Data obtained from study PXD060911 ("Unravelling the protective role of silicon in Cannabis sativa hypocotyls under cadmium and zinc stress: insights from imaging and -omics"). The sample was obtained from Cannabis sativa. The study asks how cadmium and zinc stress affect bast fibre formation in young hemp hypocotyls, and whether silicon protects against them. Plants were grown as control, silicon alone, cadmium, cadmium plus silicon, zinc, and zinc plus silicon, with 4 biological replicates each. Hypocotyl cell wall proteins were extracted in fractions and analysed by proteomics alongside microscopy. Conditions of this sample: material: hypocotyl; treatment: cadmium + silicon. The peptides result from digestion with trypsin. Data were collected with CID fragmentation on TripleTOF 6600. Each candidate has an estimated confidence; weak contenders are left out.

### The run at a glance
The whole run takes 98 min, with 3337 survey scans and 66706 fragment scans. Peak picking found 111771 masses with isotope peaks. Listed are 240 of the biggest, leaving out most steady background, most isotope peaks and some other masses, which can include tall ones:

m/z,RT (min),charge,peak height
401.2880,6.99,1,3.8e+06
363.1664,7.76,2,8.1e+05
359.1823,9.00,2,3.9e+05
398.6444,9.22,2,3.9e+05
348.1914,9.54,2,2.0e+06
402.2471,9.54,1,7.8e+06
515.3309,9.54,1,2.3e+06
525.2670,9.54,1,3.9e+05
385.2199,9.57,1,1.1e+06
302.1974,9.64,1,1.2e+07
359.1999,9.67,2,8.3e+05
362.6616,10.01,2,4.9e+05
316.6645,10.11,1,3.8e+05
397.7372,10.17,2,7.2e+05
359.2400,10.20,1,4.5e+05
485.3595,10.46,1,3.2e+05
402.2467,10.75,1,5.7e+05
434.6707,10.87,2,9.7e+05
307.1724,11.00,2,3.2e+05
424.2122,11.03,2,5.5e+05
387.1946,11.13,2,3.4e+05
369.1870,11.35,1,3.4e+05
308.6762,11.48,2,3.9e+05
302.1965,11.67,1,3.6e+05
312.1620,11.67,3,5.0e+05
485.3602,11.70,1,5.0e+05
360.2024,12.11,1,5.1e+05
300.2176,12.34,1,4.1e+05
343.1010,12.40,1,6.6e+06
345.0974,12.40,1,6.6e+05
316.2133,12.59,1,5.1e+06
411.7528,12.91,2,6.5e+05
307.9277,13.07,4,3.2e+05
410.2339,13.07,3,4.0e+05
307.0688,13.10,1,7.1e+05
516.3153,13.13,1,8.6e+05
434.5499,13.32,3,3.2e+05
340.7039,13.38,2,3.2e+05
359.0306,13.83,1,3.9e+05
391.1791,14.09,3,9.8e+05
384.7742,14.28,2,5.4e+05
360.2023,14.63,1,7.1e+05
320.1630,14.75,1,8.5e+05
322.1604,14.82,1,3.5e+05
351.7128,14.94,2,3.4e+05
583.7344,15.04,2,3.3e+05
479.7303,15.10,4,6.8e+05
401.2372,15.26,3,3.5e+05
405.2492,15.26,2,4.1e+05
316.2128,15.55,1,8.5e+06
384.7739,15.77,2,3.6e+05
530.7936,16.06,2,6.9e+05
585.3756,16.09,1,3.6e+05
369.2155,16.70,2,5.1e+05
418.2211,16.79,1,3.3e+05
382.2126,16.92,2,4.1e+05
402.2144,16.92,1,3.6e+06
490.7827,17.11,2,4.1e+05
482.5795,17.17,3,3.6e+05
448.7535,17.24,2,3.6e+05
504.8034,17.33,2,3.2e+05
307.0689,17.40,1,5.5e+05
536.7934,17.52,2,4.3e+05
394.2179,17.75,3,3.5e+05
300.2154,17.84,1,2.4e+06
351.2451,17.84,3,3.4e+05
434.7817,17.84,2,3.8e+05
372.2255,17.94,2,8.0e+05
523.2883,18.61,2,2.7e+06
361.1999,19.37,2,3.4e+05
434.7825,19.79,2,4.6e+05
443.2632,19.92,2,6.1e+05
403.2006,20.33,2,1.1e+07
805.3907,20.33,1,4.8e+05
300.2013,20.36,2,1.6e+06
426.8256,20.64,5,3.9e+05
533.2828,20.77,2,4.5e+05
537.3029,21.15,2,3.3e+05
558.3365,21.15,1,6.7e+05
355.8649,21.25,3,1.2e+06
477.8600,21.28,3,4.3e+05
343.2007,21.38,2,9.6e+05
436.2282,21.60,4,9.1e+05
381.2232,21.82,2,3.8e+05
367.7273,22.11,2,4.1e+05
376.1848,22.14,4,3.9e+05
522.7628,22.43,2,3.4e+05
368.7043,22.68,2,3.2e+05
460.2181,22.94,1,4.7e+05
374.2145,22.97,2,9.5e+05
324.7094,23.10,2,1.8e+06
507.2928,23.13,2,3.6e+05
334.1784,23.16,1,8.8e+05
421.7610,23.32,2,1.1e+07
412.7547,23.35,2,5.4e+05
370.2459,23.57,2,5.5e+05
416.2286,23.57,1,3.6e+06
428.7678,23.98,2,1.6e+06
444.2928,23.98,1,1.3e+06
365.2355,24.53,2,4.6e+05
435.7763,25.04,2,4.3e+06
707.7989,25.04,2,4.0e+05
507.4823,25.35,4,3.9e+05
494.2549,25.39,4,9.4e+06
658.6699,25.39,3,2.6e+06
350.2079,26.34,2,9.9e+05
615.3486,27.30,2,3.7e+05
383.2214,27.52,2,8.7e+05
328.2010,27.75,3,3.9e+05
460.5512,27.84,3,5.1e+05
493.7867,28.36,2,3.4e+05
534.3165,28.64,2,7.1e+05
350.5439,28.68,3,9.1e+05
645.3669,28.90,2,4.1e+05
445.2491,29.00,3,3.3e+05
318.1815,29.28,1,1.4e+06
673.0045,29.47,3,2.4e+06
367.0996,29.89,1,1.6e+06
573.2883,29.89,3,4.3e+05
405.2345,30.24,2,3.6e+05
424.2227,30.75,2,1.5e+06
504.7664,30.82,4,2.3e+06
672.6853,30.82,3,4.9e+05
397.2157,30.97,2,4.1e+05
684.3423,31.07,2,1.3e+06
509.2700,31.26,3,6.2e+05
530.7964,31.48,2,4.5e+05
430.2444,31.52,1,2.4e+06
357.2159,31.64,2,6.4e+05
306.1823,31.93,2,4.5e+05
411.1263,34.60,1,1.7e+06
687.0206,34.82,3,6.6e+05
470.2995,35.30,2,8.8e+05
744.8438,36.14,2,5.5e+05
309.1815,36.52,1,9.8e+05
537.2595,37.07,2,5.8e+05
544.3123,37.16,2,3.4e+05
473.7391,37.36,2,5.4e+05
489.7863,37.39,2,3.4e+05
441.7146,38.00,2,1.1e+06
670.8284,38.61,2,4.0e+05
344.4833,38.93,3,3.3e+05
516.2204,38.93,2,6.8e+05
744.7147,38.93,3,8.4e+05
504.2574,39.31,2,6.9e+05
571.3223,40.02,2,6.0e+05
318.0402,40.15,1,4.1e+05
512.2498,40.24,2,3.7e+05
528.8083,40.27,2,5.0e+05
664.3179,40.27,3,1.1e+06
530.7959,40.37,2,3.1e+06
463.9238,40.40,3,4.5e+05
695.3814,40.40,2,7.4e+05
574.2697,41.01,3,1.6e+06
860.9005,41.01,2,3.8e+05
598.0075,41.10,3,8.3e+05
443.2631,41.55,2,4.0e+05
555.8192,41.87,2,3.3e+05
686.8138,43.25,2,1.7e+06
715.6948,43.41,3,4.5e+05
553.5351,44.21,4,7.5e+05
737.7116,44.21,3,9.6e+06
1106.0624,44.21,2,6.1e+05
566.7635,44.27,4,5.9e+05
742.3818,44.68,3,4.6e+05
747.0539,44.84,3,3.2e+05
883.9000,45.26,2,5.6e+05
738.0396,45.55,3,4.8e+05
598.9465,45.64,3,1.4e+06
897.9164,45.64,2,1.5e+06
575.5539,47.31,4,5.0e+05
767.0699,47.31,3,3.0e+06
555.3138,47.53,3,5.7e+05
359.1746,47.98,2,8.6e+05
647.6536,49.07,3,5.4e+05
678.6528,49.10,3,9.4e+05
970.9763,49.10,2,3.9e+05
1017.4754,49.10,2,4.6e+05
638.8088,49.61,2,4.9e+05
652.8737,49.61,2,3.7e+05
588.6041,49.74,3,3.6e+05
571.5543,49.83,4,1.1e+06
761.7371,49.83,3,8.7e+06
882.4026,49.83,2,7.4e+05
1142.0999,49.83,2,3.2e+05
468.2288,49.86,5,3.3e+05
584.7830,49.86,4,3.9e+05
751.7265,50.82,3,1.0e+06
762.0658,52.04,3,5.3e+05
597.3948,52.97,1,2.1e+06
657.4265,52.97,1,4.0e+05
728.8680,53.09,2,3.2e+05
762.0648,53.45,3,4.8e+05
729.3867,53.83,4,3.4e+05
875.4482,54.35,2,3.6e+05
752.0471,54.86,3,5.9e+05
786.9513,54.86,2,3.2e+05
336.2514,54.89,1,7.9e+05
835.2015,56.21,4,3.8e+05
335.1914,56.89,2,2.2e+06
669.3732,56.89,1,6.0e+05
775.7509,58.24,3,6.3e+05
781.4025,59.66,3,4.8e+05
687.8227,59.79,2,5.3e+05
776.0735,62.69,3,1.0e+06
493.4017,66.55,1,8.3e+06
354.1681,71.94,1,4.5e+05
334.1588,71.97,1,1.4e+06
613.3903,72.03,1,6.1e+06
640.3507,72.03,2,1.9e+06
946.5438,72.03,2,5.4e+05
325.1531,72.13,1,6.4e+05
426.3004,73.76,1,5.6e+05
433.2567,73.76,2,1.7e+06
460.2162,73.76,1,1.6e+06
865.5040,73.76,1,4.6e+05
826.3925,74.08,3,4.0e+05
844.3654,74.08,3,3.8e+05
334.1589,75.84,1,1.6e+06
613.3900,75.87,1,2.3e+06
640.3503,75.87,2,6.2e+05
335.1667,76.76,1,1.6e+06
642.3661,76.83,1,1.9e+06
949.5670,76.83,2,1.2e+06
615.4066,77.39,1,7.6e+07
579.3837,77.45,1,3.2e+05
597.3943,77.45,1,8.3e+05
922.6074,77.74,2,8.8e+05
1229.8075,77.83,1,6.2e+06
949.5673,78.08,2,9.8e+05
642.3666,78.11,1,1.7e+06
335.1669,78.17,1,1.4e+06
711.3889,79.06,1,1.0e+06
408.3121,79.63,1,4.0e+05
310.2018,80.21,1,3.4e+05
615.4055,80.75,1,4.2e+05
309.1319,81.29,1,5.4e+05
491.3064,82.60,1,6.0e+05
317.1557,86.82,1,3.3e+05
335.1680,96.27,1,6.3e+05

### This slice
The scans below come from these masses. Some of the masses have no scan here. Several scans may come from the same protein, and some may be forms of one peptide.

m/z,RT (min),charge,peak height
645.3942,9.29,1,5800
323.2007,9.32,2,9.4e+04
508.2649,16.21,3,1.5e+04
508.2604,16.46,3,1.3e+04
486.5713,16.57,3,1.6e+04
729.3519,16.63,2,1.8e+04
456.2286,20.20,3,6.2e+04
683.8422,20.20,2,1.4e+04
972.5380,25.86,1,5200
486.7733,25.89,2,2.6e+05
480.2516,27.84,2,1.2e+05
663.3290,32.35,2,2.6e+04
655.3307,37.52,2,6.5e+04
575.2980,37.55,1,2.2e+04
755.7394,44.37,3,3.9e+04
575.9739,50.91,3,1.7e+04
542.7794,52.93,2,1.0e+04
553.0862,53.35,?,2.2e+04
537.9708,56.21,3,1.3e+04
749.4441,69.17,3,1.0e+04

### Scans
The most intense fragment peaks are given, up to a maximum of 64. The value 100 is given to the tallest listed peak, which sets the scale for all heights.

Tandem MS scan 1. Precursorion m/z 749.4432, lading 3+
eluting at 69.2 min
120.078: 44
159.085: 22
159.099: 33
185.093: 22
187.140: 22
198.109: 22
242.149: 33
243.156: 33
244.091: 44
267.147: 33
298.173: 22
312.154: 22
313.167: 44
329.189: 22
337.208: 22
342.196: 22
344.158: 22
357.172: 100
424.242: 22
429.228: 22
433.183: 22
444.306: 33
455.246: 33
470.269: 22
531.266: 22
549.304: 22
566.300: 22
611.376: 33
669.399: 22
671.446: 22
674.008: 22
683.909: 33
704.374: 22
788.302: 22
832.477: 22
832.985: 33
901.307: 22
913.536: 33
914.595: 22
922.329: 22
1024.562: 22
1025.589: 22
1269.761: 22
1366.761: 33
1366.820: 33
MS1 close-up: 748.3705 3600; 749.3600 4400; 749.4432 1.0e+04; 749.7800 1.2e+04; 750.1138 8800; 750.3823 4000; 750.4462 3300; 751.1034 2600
Interpretation: IQDLISPLPGWIIESLKPVK
P(correct): 90%
Peak annotations: 242.15 [b2], 357.17 [b3], 470.27 [b4], 671.45 [y6], 683.91 [y12++], 832.48 [y15++], 832.99 [y15++ isotope], 1269.76 [y11], 1366.82 [y12]

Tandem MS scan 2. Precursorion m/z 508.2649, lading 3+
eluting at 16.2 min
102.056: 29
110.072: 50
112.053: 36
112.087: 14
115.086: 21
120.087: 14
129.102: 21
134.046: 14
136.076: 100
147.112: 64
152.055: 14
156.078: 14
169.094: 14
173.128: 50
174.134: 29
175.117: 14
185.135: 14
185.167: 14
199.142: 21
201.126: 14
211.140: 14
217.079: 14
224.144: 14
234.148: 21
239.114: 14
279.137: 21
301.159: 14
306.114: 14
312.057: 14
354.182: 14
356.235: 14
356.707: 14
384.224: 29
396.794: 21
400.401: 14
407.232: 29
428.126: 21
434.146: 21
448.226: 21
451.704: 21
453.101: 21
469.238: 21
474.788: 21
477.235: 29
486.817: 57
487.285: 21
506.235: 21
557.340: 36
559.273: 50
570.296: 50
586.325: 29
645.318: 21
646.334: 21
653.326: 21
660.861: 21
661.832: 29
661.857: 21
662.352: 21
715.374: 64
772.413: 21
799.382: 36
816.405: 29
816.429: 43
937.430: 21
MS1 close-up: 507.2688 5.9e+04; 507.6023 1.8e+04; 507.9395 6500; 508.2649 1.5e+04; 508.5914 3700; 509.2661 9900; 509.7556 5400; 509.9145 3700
Interpretation: RGGLTTETHYPYK
P(correct): 98%
Peak annotations: 102.06 [immonium E], 110.07 [immonium H], 112.09 [immonium R-NH3], 129.10 [y1-H2O], 136.08 [immonium Y], 147.11 [y1], 354.18 [y5++], 407.23 [y3], 477.24 [b9++], 570.30 [y4], 586.33 [b6], 715.37 [b7], 799.38 [b8-NH3], 816.43 [b8], 937.43 [y7]

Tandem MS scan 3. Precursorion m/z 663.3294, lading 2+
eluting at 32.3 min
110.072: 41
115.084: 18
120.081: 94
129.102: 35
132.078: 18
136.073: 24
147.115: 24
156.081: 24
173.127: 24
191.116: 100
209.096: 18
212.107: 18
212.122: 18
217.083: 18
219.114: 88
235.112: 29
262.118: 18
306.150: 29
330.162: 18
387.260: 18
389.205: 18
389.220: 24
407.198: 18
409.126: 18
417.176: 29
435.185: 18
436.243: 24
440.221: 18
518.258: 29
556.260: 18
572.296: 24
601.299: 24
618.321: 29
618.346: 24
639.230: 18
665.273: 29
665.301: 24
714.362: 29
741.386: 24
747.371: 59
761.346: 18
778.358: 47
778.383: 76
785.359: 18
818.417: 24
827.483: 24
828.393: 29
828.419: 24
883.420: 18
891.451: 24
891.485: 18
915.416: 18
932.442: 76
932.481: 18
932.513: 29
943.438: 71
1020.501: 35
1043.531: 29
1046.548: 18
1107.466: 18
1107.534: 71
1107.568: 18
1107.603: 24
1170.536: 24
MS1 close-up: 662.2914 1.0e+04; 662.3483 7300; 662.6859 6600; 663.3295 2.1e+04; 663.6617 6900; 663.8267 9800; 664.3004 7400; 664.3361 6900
Interpretation: AFSEILM[Oxidation]ENQK
P(correct): 99%
Peak annotations: 120.08 [immonium F], 129.10 [y1-H2O], 147.12 [y1], 191.12 [a2], 219.11 [b2], 306.15 [b3], 389.22 [y3], 417.18 [b4-H2O], 435.19 [b4], 518.26 [y4], 601.30 [y5-CH4SO], 665.30 [y5], 761.35 [y6-NH3], 778.38 [y6], 891.45 [y7], 1020.50 [y8], 1107.53 [y9]

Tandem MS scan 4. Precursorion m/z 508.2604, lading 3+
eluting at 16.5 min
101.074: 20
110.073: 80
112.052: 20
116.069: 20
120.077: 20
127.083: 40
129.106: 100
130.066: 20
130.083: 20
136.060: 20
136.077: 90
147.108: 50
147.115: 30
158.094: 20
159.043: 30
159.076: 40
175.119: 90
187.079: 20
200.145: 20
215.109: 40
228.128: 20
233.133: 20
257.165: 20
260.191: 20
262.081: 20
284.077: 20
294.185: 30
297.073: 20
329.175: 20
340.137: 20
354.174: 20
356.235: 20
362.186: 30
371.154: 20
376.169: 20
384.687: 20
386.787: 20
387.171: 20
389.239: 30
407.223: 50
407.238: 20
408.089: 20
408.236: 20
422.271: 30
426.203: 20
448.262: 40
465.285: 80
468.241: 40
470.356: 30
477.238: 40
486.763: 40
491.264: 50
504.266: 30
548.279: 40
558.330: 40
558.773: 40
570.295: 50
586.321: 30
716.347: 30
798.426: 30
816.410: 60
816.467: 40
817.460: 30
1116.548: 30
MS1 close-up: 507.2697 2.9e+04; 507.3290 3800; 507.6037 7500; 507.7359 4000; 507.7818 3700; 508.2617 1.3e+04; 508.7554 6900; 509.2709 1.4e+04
Same precursor as scan 2 and at about the same time. The peaks in common include scan 2's b6, b8, b9++, y1, y3, y4 and y5++.
Interpretation: RGGLTTETHYPYK
P(correct): 98%
Peak annotations: 110.07 [immonium H], 130.08 [y1-NH3], 136.08 [b3++], 147.12 [y1], 329.18 [int GGLT], 354.17 [y5++], 407.22 [y3], 468.24 [b9-H2O++], 477.24 [b9++], 558.33 [a6], 558.77 [b10++], 570.30 [y4], 586.32 [b6], 816.41 [b8], 1116.55 [b10]

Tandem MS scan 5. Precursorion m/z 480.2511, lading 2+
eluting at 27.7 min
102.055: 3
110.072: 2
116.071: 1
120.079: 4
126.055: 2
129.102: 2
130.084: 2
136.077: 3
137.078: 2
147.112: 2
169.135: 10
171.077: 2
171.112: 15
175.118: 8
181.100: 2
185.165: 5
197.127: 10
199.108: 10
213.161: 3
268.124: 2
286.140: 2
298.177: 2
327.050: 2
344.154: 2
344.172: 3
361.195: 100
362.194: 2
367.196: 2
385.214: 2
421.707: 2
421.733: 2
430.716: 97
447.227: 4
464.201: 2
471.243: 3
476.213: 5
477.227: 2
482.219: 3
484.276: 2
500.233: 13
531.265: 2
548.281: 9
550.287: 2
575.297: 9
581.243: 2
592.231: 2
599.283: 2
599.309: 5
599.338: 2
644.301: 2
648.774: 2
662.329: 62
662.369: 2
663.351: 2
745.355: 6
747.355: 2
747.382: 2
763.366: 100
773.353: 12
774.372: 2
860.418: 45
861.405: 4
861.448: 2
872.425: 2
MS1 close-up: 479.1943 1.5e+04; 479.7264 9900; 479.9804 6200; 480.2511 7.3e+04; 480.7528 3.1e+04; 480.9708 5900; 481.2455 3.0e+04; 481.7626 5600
Interpretation: VPTSVDWR
P(correct): 99%
Peak annotations: 169.14 [a2], 171.11 [int PT-CO], 175.12 [y1], 197.13 [b2], 199.11 [int PT], 286.14 [int PTS], 298.18 [b3], 344.17 [y2-NH3], 361.20 [y2], 367.20 [b4-H2O], 385.21 [b4], 421.71 [y7-H2O++], 430.72 [y7++], 471.24 [precursor-H2O++], 484.28 [b5], 500.23 [int PTSVD], 575.30 [y4], 599.31 [b6], 662.33 [y5], 745.36 [y6-H2O], 763.37 [y6], 860.42 [y7]

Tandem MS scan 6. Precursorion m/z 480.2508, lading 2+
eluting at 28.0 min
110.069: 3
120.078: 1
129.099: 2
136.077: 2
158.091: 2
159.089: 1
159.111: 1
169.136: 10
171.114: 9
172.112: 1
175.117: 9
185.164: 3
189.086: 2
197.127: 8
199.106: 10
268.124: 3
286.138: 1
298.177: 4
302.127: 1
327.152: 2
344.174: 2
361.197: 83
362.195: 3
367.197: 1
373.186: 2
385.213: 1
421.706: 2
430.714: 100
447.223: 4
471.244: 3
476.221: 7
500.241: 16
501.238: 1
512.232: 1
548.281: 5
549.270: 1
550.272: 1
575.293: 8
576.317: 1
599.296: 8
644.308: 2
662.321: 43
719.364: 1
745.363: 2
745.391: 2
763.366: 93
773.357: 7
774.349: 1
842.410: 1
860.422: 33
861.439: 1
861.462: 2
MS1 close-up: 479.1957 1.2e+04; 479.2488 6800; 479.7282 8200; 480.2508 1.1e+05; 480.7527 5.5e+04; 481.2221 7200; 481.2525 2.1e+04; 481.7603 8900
Same precursor as scan 5 and at about the same time. The peaks in common include that scan's b6, y1, y2, y4, y5, y6, y7 and y7++.
Interpretation: VPTSVDWR
P(correct): 99%
Peak annotations: 158.09 [y1-NH3], 159.09 [immonium W], 169.14 [a2], 175.12 [y1], 189.09 [int TS], 197.13 [b2], 199.11 [int PT], 286.14 [int PTS], 298.18 [b3], 344.17 [y2-NH3], 361.20 [y2], 367.20 [b4-H2O], 373.19 [y6-H2O++], 385.21 [b4], 421.71 [y7-H2O++], 430.71 [y7++], 471.24 [precursor-H2O++], 476.22 [y3], 575.29 [y4], 599.30 [b6], 644.31 [y5-H2O], 662.32 [y5], 745.36 [y6-H2O], 763.37 [y6], 842.41 [y7-H2O], 860.42 [y7]

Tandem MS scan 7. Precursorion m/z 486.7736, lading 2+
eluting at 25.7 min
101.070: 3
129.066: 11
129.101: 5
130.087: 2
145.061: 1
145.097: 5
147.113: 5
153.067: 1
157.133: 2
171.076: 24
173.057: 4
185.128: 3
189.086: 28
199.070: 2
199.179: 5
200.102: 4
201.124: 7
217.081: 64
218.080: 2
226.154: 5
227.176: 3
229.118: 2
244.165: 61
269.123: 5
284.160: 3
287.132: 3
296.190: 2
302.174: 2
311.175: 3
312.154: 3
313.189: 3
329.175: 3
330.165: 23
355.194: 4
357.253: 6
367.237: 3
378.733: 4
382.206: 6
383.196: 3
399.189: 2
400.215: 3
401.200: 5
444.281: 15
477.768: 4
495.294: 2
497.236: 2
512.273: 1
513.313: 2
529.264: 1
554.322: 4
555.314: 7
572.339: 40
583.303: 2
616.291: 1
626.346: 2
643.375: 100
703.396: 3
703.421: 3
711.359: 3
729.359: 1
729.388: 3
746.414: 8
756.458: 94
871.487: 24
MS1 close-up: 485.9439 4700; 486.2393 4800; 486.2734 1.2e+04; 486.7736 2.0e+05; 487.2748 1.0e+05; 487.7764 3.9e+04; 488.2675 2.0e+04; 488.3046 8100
Interpretation: TDLAQSLPK
P(correct): 99%
Peak annotations: 101.07 [immonium Q], 129.10 [y1-H2O], 130.09 [y1-NH3], 147.11 [y1], 157.13 [int LA-CO], 185.13 [int LA], 189.09 [a2], 199.07 [b2-H2O], 200.10 [int AQ], 201.12 [int SL], 217.08 [b2], 226.15 [y2-H2O], 229.12 [int DL], 244.17 [y2], 302.17 [a3], 312.15 [b3-H2O], 313.19 [y6-H2O++], 330.17 [b3], 357.25 [y3], 378.73 [y7++], 383.20 [b4-H2O], 400.22 [int LAQS], 401.20 [b4], 444.28 [y4], 477.77 [precursor-H2O++], 529.26 [b5], 555.31 [y5-NH3], 572.34 [y5], 616.29 [b6], 626.35 [y6-NH3], 643.38 [y6], 711.36 [b7-H2O], 756.46 [y7], 871.49 [y8]

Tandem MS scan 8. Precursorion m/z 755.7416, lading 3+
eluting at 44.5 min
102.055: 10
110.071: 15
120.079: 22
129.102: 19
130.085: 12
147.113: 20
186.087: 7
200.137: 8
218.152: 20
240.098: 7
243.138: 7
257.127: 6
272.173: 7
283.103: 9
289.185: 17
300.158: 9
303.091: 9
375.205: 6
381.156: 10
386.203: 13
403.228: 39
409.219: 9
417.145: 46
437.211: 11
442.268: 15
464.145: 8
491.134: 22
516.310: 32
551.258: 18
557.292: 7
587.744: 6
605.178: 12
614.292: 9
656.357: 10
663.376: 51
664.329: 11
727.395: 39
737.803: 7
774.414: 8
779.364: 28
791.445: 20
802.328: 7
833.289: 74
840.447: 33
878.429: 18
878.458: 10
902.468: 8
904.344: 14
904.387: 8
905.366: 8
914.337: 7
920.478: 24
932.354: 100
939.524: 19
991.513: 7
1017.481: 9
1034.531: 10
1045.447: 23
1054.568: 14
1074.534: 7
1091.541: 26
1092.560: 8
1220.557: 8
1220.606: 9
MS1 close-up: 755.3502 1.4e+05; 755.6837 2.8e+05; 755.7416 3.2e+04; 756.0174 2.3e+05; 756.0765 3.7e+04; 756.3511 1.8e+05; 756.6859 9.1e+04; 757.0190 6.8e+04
Interpretation: RNIDDLIVSGGAGGGGVAVDAVPR
P(correct): 55%
Not ruled out: anything else (45%)
Peak annotations: 272.17 [y2], 442.27 [y4], 614.29 [b5], 840.45 [b7], 939.52 [b8], 1054.57 [y12]

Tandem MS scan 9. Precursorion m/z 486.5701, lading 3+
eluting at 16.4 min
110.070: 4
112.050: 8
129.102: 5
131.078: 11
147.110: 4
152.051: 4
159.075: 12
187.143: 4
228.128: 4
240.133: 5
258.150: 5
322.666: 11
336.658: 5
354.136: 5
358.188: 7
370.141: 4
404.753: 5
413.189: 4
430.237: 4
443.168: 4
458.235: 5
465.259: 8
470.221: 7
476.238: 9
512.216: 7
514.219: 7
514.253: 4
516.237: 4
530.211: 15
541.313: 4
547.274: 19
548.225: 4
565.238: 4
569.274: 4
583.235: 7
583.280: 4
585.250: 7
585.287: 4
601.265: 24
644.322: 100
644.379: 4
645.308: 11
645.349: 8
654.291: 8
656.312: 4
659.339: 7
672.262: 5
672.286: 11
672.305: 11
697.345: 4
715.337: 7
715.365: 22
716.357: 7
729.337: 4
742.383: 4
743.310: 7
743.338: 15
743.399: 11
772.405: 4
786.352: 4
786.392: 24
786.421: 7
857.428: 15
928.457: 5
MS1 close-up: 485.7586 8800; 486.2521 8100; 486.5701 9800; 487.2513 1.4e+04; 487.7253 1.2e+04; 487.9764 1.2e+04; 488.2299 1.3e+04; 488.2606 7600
Interpretation: SAGGDAAAAAAPAAEEK
P(correct): 99%
Peak annotations: 129.10 [y1-H2O], 159.08 [b2], 240.13 [int AAP], 258.15 [y2-H2O], 322.67 [y6++], 358.19 [y7++], 370.14 [b5-H2O], 476.24 [y4], 512.22 [b7-H2O], 530.21 [b7], 547.27 [y5], 601.27 [b8], 644.32 [y6], 654.29 [b9-H2O], 672.29 [b9], 697.35 [y7-H2O], 715.34 [a10], 715.37 [y7], 743.34 [b10], 786.39 [y8], 857.43 [y9], 928.46 [y10]

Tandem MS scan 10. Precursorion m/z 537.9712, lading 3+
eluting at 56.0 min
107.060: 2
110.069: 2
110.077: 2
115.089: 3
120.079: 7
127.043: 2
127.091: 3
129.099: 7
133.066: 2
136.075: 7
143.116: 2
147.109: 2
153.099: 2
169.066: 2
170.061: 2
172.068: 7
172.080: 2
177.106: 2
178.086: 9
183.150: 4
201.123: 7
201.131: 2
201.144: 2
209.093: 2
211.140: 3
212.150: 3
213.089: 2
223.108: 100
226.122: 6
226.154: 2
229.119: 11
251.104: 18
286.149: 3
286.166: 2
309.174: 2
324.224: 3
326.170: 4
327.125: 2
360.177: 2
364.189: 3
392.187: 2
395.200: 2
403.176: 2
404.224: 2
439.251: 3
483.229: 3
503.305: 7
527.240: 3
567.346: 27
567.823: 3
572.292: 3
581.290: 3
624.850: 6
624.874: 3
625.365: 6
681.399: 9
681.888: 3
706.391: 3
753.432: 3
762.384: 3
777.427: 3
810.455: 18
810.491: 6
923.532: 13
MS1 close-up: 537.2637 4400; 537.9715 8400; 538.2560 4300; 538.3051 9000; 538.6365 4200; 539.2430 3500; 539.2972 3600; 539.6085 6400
Interpretation: SYIDPIIGHLVWAK
P(correct): 99%
Peak annotations: 110.07 [immonium H], 136.08 [immonium Y], 147.11 [y1], 201.12 [y2-NH3], 223.11 [a2], 229.12 [int ID], 251.10 [b2], 324.22 [int PII], 326.17 [int IDP], 364.19 [b3], 404.22 [y3], 439.25 [int IDPI], 503.31 [y4], 567.35 [y10++], 624.85 [y11++], 681.40 [y12++], 753.43 [y6], 810.46 [y7], 923.53 [y8]

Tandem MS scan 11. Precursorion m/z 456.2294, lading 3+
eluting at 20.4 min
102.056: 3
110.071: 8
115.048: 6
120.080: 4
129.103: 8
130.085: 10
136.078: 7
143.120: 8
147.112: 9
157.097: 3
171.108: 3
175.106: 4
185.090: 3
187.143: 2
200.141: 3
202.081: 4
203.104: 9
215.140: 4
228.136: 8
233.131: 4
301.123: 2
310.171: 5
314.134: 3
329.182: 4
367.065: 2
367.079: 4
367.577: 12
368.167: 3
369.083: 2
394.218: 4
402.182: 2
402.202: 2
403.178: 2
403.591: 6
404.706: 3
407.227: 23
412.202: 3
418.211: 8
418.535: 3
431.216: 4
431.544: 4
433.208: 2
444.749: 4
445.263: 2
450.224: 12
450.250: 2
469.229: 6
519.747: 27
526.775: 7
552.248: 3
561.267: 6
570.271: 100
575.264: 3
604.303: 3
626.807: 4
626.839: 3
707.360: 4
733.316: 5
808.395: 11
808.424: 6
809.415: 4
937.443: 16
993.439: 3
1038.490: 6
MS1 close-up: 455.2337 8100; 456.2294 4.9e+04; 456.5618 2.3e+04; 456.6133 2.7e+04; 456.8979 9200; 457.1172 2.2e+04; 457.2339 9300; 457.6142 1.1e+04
Against scan 2, this peptide measures about 156.11 Da lighter. The peaks in common include that scan's y1, y3 and y7.
Interpretation: GGLTTETHYPYK
P(correct): 99%
Peak annotations: 102.06 [immonium E], 110.07 [immonium H], 129.10 [y1-H2O], 130.09 [y1-NH3], 136.08 [immonium Y], 147.11 [y1], 175.11 [int TT-CO], 185.09 [int TT-H2O], 187.14 [int LT-CO], 200.14 [a3], 203.10 [int TT], 215.14 [int LT], 228.14 [b3], 310.17 [y2], 329.18 [b4], 404.71 [y6++], 407.23 [y3], 418.21 [y10+++], 450.22 [precursor-H2O+++], 469.23 [y7++], 519.75 [y8++], 561.27 [y9-H2O++], 570.27 [y9++], 626.81 [y10++], 707.36 [y5], 808.40 [y6], 937.44 [y7], 1038.49 [y8]

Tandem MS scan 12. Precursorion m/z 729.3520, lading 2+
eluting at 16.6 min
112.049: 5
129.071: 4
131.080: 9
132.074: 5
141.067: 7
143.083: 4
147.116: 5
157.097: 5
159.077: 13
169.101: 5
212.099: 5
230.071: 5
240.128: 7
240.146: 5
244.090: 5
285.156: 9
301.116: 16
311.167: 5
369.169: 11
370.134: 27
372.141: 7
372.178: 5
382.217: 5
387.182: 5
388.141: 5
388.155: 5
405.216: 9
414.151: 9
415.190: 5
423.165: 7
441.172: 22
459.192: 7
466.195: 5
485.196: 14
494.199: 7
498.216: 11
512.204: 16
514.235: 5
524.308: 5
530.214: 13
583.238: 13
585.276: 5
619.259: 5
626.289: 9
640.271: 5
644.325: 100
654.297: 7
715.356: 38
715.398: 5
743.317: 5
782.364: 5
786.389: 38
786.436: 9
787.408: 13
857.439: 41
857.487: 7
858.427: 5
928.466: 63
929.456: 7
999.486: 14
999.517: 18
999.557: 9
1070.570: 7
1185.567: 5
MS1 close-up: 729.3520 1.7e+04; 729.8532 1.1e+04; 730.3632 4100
Same neutral mass as scan 9, at another charge and at about the same time. Recurring here: that scan's b2, b7, y6, y7, y8, y9 and y10.
Interpretation: SAGGDAAAAAAPAAEEK
P(correct): 99%
Peak annotations: 131.08 [a2], 141.07 [b2-H2O], 159.08 [b2], 244.09 [int GDA], 285.16 [int AAAA], 311.17 [int AAAP], 370.13 [b5-H2O], 387.18 [y3-H2O], 388.14 [b5], 441.17 [b6-H2O], 459.19 [b6], 498.22 [int PAAEE], 512.20 [b7-H2O], 530.21 [b7], 583.24 [b8-H2O], 644.33 [y6], 654.30 [b9-H2O], 715.36 [y7], 743.32 [b10], 786.39 [y8], 857.44 [y9], 928.47 [y10], 999.52 [y11], 1185.57 [y13]

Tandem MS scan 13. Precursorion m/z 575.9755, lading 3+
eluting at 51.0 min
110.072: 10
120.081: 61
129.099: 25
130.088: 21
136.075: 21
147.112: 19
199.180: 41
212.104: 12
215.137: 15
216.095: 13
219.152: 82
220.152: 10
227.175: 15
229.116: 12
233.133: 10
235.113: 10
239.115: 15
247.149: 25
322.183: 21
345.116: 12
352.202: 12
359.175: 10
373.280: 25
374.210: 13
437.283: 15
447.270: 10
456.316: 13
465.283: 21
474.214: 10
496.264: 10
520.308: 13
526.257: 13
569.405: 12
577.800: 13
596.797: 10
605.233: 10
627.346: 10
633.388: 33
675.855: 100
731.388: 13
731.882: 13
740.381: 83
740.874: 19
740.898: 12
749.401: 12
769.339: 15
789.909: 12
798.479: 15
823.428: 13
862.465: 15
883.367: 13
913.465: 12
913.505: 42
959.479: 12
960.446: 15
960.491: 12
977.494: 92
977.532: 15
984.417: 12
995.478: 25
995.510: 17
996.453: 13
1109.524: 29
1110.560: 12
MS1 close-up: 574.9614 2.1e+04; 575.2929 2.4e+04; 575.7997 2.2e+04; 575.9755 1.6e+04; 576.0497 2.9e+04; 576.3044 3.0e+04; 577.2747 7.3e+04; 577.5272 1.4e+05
Interpretation: FVEPVYAAIREEFR
P(correct): 99%
Peak annotations: 120.08 [immonium F], 136.08 [immonium Y], 219.15 [a2], 220.15 [a2 isotope], 247.15 [b2], 322.18 [y2], 496.26 [y8++], 577.80 [y9++], 627.35 [y10++], 675.86 [y11++], 731.39 [y12-H2O++], 731.88 [y12-NH3++], 740.38 [y12++], 789.91 [y13++]

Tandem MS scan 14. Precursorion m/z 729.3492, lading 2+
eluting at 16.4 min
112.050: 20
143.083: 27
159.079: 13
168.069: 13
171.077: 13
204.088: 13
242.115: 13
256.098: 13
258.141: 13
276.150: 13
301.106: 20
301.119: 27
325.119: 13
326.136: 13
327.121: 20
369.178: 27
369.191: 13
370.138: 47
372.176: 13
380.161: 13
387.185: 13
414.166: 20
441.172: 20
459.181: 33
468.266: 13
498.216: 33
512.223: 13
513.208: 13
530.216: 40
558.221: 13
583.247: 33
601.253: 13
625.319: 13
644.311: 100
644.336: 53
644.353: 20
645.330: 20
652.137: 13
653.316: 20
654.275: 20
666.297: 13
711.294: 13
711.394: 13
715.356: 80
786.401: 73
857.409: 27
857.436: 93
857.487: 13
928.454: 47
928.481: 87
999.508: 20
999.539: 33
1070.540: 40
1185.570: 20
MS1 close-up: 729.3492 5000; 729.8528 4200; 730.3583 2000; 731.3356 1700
Same neutral mass as scan 9, at another charge and at about the same time. Shared peaks include that scan's b2, b7, b8, y6, y7, y8 and y9.
Interpretation: SAGGDAAAAAAPAAEEK
P(correct): 99%
Peak annotations: 159.08 [b2], 258.14 [y2-H2O], 276.15 [y2], 369.18 [int PAAE], 370.14 [b5-H2O], 387.19 [y3-H2O], 441.17 [b6-H2O], 459.18 [b6], 498.22 [int PAAEE], 530.22 [b7], 583.25 [b8-H2O], 601.25 [b8], 644.34 [y6], 654.28 [b9-H2O], 715.36 [y7], 786.40 [y8], 857.44 [y9], 928.48 [y10], 999.51 [y11], 1070.54 [y12], 1185.57 [y13]

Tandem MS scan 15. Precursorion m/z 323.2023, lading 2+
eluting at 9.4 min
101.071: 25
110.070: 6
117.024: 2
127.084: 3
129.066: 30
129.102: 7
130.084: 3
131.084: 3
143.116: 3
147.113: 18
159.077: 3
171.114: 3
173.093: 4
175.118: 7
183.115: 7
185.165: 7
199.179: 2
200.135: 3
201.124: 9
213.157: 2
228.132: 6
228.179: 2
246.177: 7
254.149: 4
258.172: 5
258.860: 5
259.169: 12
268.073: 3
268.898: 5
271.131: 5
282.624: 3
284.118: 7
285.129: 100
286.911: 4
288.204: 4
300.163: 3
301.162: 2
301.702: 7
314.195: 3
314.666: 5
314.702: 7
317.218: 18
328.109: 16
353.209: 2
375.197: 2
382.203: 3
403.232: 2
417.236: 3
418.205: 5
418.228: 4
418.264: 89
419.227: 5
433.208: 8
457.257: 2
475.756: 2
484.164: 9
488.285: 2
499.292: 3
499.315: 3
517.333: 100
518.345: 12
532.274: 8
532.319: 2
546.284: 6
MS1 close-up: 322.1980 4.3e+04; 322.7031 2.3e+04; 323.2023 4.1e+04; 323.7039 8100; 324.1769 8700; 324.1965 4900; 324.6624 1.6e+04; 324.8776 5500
Interpretation: GAVTAVK
P(correct): 95%
Peak annotations: 101.07 [a2], 129.07 [b2], 129.10 [y1-H2O], 143.12 [int AV-CO], 147.11 [y1], 171.11 [int AV], 173.09 [int TA], 201.12 [y4-NH3++], 228.13 [b3], 246.18 [y2], 259.17 [y5++], 314.20 [precursor-H2O++], 317.22 [y3], 382.20 [b5-H2O], 418.26 [y4], 499.29 [b6], 499.32 [y5-H2O], 517.33 [y5]

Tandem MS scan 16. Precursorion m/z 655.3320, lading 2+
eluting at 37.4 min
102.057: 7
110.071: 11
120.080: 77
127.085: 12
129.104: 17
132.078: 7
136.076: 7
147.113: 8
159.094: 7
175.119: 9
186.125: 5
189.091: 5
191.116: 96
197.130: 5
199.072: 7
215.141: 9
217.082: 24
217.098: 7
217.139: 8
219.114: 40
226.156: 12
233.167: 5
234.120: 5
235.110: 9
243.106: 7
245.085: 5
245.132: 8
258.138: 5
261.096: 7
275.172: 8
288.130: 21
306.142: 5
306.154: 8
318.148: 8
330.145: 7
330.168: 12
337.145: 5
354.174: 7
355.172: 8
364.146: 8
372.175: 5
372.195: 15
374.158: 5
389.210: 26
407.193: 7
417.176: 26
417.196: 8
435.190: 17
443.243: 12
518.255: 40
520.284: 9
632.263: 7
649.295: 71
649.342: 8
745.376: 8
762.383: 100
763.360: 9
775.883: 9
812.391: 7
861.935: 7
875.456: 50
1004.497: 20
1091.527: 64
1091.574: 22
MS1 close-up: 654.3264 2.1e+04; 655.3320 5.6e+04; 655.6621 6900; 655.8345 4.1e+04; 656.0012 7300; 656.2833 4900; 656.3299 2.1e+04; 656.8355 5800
Compared with scan 3, the neutral mass is about 15.99 Da lighter. Shared peaks include that scan's b2, b3, b4, y1, y3 and y4. Shifted by that mass: scan 3's y5 to 649.30, y6 to 762.38, y7 to 875.46, y8 to 1004.50, y9 to 1091.53.
Interpretation: AFSEILMENQK
P(correct): 99%
Peak annotations: 120.08 [immonium F], 147.11 [y1], 191.12 [a2], 199.07 [int SE-H2O], 217.08 [int SE], 219.11 [b2], 243.11 [int NQ], 245.13 [int LM], 275.17 [y2], 288.13 [b3-H2O], 306.14 [b3], 364.15 [int FSE], 372.20 [y3-NH3], 389.21 [y3], 407.19 [a4], 417.18 [b4-H2O], 435.19 [b4], 518.26 [y4], 632.26 [y5-NH3], 649.30 [y5], 762.38 [y6], 875.46 [y7], 1004.50 [y8], 1091.53 [y9]

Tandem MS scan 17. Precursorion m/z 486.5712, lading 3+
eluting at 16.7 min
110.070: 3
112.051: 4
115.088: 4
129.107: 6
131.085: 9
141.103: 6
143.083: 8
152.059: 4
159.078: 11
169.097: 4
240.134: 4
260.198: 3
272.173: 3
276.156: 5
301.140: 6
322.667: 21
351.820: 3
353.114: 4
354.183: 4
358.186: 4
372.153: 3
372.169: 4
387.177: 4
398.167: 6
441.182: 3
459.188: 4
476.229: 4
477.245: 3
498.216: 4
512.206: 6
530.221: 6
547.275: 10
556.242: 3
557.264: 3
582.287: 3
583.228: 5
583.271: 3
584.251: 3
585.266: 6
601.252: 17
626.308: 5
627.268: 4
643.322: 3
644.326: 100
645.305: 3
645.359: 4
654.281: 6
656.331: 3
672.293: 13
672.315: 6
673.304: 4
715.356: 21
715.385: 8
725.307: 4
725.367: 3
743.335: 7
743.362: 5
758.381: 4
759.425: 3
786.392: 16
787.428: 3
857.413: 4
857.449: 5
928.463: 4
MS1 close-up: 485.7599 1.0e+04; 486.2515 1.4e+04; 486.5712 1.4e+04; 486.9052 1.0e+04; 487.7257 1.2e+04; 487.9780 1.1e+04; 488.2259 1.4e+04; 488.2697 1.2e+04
The same neutral mass as scan 12, at another charge and at about the same time. The peaks in common include that scan's b2, b6, b7, y6, y7, y8, y9 and y10.
Interpretation: SAGGDAAAAAAPAAEEK
P(correct): 99%
Peak annotations: 115.09 [int AA-CO], 141.10 [int AP-CO], 143.08 [int AA], 159.08 [b2], 169.10 [int AP], 240.13 [int AAP], 276.16 [y2], 322.67 [y6++], 358.19 [y7++], 459.19 [b6], 476.23 [y4], 498.22 [int PAAEE], 512.21 [b7-H2O], 530.22 [b7], 547.28 [y5], 601.25 [b8], 626.31 [y6-H2O], 644.33 [y6], 654.28 [b9-H2O], 672.29 [b9], 715.36 [y7], 725.31 [b10-H2O], 743.34 [b10], 786.39 [y8], 857.45 [y9], 928.46 [y10]

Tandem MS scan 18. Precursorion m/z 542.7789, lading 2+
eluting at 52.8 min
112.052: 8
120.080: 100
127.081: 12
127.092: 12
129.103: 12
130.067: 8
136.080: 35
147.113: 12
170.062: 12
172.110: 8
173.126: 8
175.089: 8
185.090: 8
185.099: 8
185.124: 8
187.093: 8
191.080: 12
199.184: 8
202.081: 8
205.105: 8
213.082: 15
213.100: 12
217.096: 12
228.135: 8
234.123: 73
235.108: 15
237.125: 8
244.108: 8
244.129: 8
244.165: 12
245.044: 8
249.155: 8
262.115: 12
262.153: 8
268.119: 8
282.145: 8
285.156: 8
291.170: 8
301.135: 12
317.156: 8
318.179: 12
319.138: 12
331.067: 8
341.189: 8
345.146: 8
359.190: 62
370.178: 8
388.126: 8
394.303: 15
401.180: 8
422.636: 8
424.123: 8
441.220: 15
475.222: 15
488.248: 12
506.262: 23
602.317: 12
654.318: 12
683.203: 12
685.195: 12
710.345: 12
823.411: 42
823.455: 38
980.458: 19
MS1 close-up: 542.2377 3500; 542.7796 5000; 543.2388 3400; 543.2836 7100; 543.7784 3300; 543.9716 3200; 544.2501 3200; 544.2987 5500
Interpretation: NFGLFFPDK
P(correct): 70%
Not ruled out: anything else (30%)
Peak annotations: 120.08 [immonium F], 129.10 [y1-H2O], 147.11 [y1], 234.12 [a2], 244.11 [b2-H2O], 244.13 [y2-H2O], 262.12 [b2], 301.14 [b3-H2O], 318.18 [int FGL], 319.14 [b3], 359.19 [y3], 488.25 [y4-H2O], 506.26 [y4], 823.41 [b7]

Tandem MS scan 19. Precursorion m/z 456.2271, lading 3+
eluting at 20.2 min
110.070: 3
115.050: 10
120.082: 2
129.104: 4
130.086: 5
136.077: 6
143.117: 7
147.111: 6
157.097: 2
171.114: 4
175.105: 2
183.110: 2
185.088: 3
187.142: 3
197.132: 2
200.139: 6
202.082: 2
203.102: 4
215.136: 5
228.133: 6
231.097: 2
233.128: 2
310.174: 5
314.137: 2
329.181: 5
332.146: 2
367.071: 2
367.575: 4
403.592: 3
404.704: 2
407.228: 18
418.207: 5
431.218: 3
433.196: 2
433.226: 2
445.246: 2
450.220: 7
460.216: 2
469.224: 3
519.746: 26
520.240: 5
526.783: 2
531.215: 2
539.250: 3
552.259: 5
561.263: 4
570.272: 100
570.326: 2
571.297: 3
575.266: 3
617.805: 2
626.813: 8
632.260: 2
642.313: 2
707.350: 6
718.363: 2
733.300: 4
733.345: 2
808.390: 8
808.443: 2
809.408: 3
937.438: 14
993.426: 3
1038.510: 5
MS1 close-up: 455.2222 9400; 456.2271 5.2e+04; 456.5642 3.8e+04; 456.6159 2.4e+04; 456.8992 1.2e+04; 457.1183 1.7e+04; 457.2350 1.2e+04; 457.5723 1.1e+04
Same precursor as scan 11 and at about the same time. Recurring here: that scan's y5, y6, y6++, y7, y7++, y8++, y9++ and y10++.
Interpretation: GGLTTETHYPYK
P(correct): 99%
Peak annotations: 110.07 [immonium H], 115.05 [b2], 129.10 [y1-H2O], 130.09 [y1-NH3], 136.08 [immonium Y], 143.12 [int GL-CO], 147.11 [y1], 171.11 [int GL], 200.14 [a3], 203.10 [int TT], 228.13 [b3], 231.10 [int TE], 310.17 [y2], 314.14 [int TTE-H2O], 329.18 [b4], 332.15 [int TTE], 404.70 [y6++], 407.23 [y3], 450.22 [precursor-H2O+++], 460.22 [y7-H2O++], 469.22 [y7++], 519.75 [y8++], 520.24 [b10-H2O++], 531.22 [int ETHY], 561.26 [y9-H2O++], 570.27 [y9++], 617.81 [y10-H2O++], 626.81 [y10++], 642.31 [b7-H2O], 707.35 [y5], 808.39 [y6], 937.44 [y7]

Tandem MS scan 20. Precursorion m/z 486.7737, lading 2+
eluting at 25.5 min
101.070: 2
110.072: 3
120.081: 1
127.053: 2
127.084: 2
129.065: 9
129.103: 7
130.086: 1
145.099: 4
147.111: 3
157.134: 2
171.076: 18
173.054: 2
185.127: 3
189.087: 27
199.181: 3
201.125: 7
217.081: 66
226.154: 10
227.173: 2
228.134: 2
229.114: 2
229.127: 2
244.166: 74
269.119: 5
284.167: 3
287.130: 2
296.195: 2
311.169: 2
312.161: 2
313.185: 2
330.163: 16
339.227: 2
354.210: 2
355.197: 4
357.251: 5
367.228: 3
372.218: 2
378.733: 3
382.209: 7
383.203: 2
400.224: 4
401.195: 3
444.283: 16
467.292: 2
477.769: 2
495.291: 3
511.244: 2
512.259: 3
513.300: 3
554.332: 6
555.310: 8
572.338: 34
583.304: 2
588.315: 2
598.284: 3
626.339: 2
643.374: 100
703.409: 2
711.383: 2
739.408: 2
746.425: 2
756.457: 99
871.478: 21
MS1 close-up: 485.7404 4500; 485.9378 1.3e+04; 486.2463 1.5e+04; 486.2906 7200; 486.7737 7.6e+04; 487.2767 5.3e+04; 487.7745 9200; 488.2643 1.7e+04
Same precursor as scan 7 and at about the same time. Shared peaks include that scan's y2, y3, y4, y5, y6, y7, y7++ and y8.
Interpretation: TDLAQSLPK
P(correct): 99%
Peak annotations: 101.07 [immonium Q], 129.10 [y1-H2O], 130.09 [y1-NH3], 147.11 [y1], 157.13 [int LA-CO], 185.13 [int LA], 189.09 [a2], 217.08 [b2], 226.15 [y2-H2O], 244.17 [y2], 312.16 [b3-H2O], 313.19 [y6-H2O++], 330.16 [b3], 357.25 [y3], 378.73 [y7++], 401.20 [b4], 444.28 [y4], 477.77 [precursor-H2O++], 511.24 [b5-H2O], 554.33 [y5-H2O], 555.31 [y5-NH3], 572.34 [y5], 598.28 [b6-H2O], 626.34 [y6-NH3], 643.37 [y6], 756.46 [y7], 871.48 [y8]

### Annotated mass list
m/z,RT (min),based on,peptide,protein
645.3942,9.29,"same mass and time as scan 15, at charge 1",GAVTAVK,Vignain (A0A7J6FIX3)
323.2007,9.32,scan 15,GAVTAVK,Vignain (A0A7J6FIX3)
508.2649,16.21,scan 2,RGGLTTETHYPYK,Vignain (A0A7J6FIX3)
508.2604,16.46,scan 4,RGGLTTETHYPYK,Vignain (A0A7J6FIX3)
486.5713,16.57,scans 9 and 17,SAGGDAAAAAAPAAEEK,60S acidic ribosomal protein P1 (A0A7J6I083)
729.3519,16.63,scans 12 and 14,SAGGDAAAAAAPAAEEK,60S acidic ribosomal protein P1 (A0A7J6I083)
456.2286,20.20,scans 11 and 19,GGLTTETHYPYK,Vignain (A0A7J6FIX3)
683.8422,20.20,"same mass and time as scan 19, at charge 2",GGLTTETHYPYK,Vignain (A0A7J6FIX3)
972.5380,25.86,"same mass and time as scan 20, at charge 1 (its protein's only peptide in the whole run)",TDLAQSLPK,Non-specific lipid-transfer protein (A0A7J6HH65) (rests on one peptide)
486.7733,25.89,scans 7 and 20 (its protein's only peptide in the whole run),TDLAQSLPK,Non-specific lipid-transfer protein (A0A7J6HH65) (rests on one peptide)
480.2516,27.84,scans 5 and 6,VPTSVDWR,Vignain (A0A7J6FIX3)
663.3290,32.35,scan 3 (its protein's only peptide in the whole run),AFSEILM[Oxidation]ENQK,Ferredoxin-like protein (A0A803NFR8) (rests on one peptide)
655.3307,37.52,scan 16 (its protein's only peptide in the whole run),AFSEILMENQK,Ferredoxin-like protein (A0A803NFR8) (rests on one peptide)
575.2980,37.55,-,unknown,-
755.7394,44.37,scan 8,RNIDDLIVSGGAGGGGVAVDAVPR (uncertain),"60S acidic ribosomal protein P1 (A0A7J6I083), if the peptide is right"
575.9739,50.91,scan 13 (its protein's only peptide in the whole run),FVEPVYAAIREEFR,Peptidase A1 domain-containing protein (A0A7J6FVU1) (rests on one peptide)
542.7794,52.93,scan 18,NFGLFFPDK (uncertain),"glucan endo-1,3-beta-D-glucosidase (A0A803Q4T6), if the peptide is right"
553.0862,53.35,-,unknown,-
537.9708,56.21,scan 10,SYIDPIIGHLVWAK,"glucan endo-1,3-beta-D-glucosidase (A0A803Q4T6)"
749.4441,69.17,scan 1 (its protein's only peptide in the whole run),IQDLISPLPGWIIESLKPVK,DUF642 domain-containing protein (A0A7J6HLL3) (rests on one peptide)

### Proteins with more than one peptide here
- Scans 2, 4, 5, 6, 11, 15 and 19: 4 peptides of Vignain (G4B88_013402, A0A7J6FIX3). These scans cover residues 126-133, 136-142 and 204-216 of its 360 residues.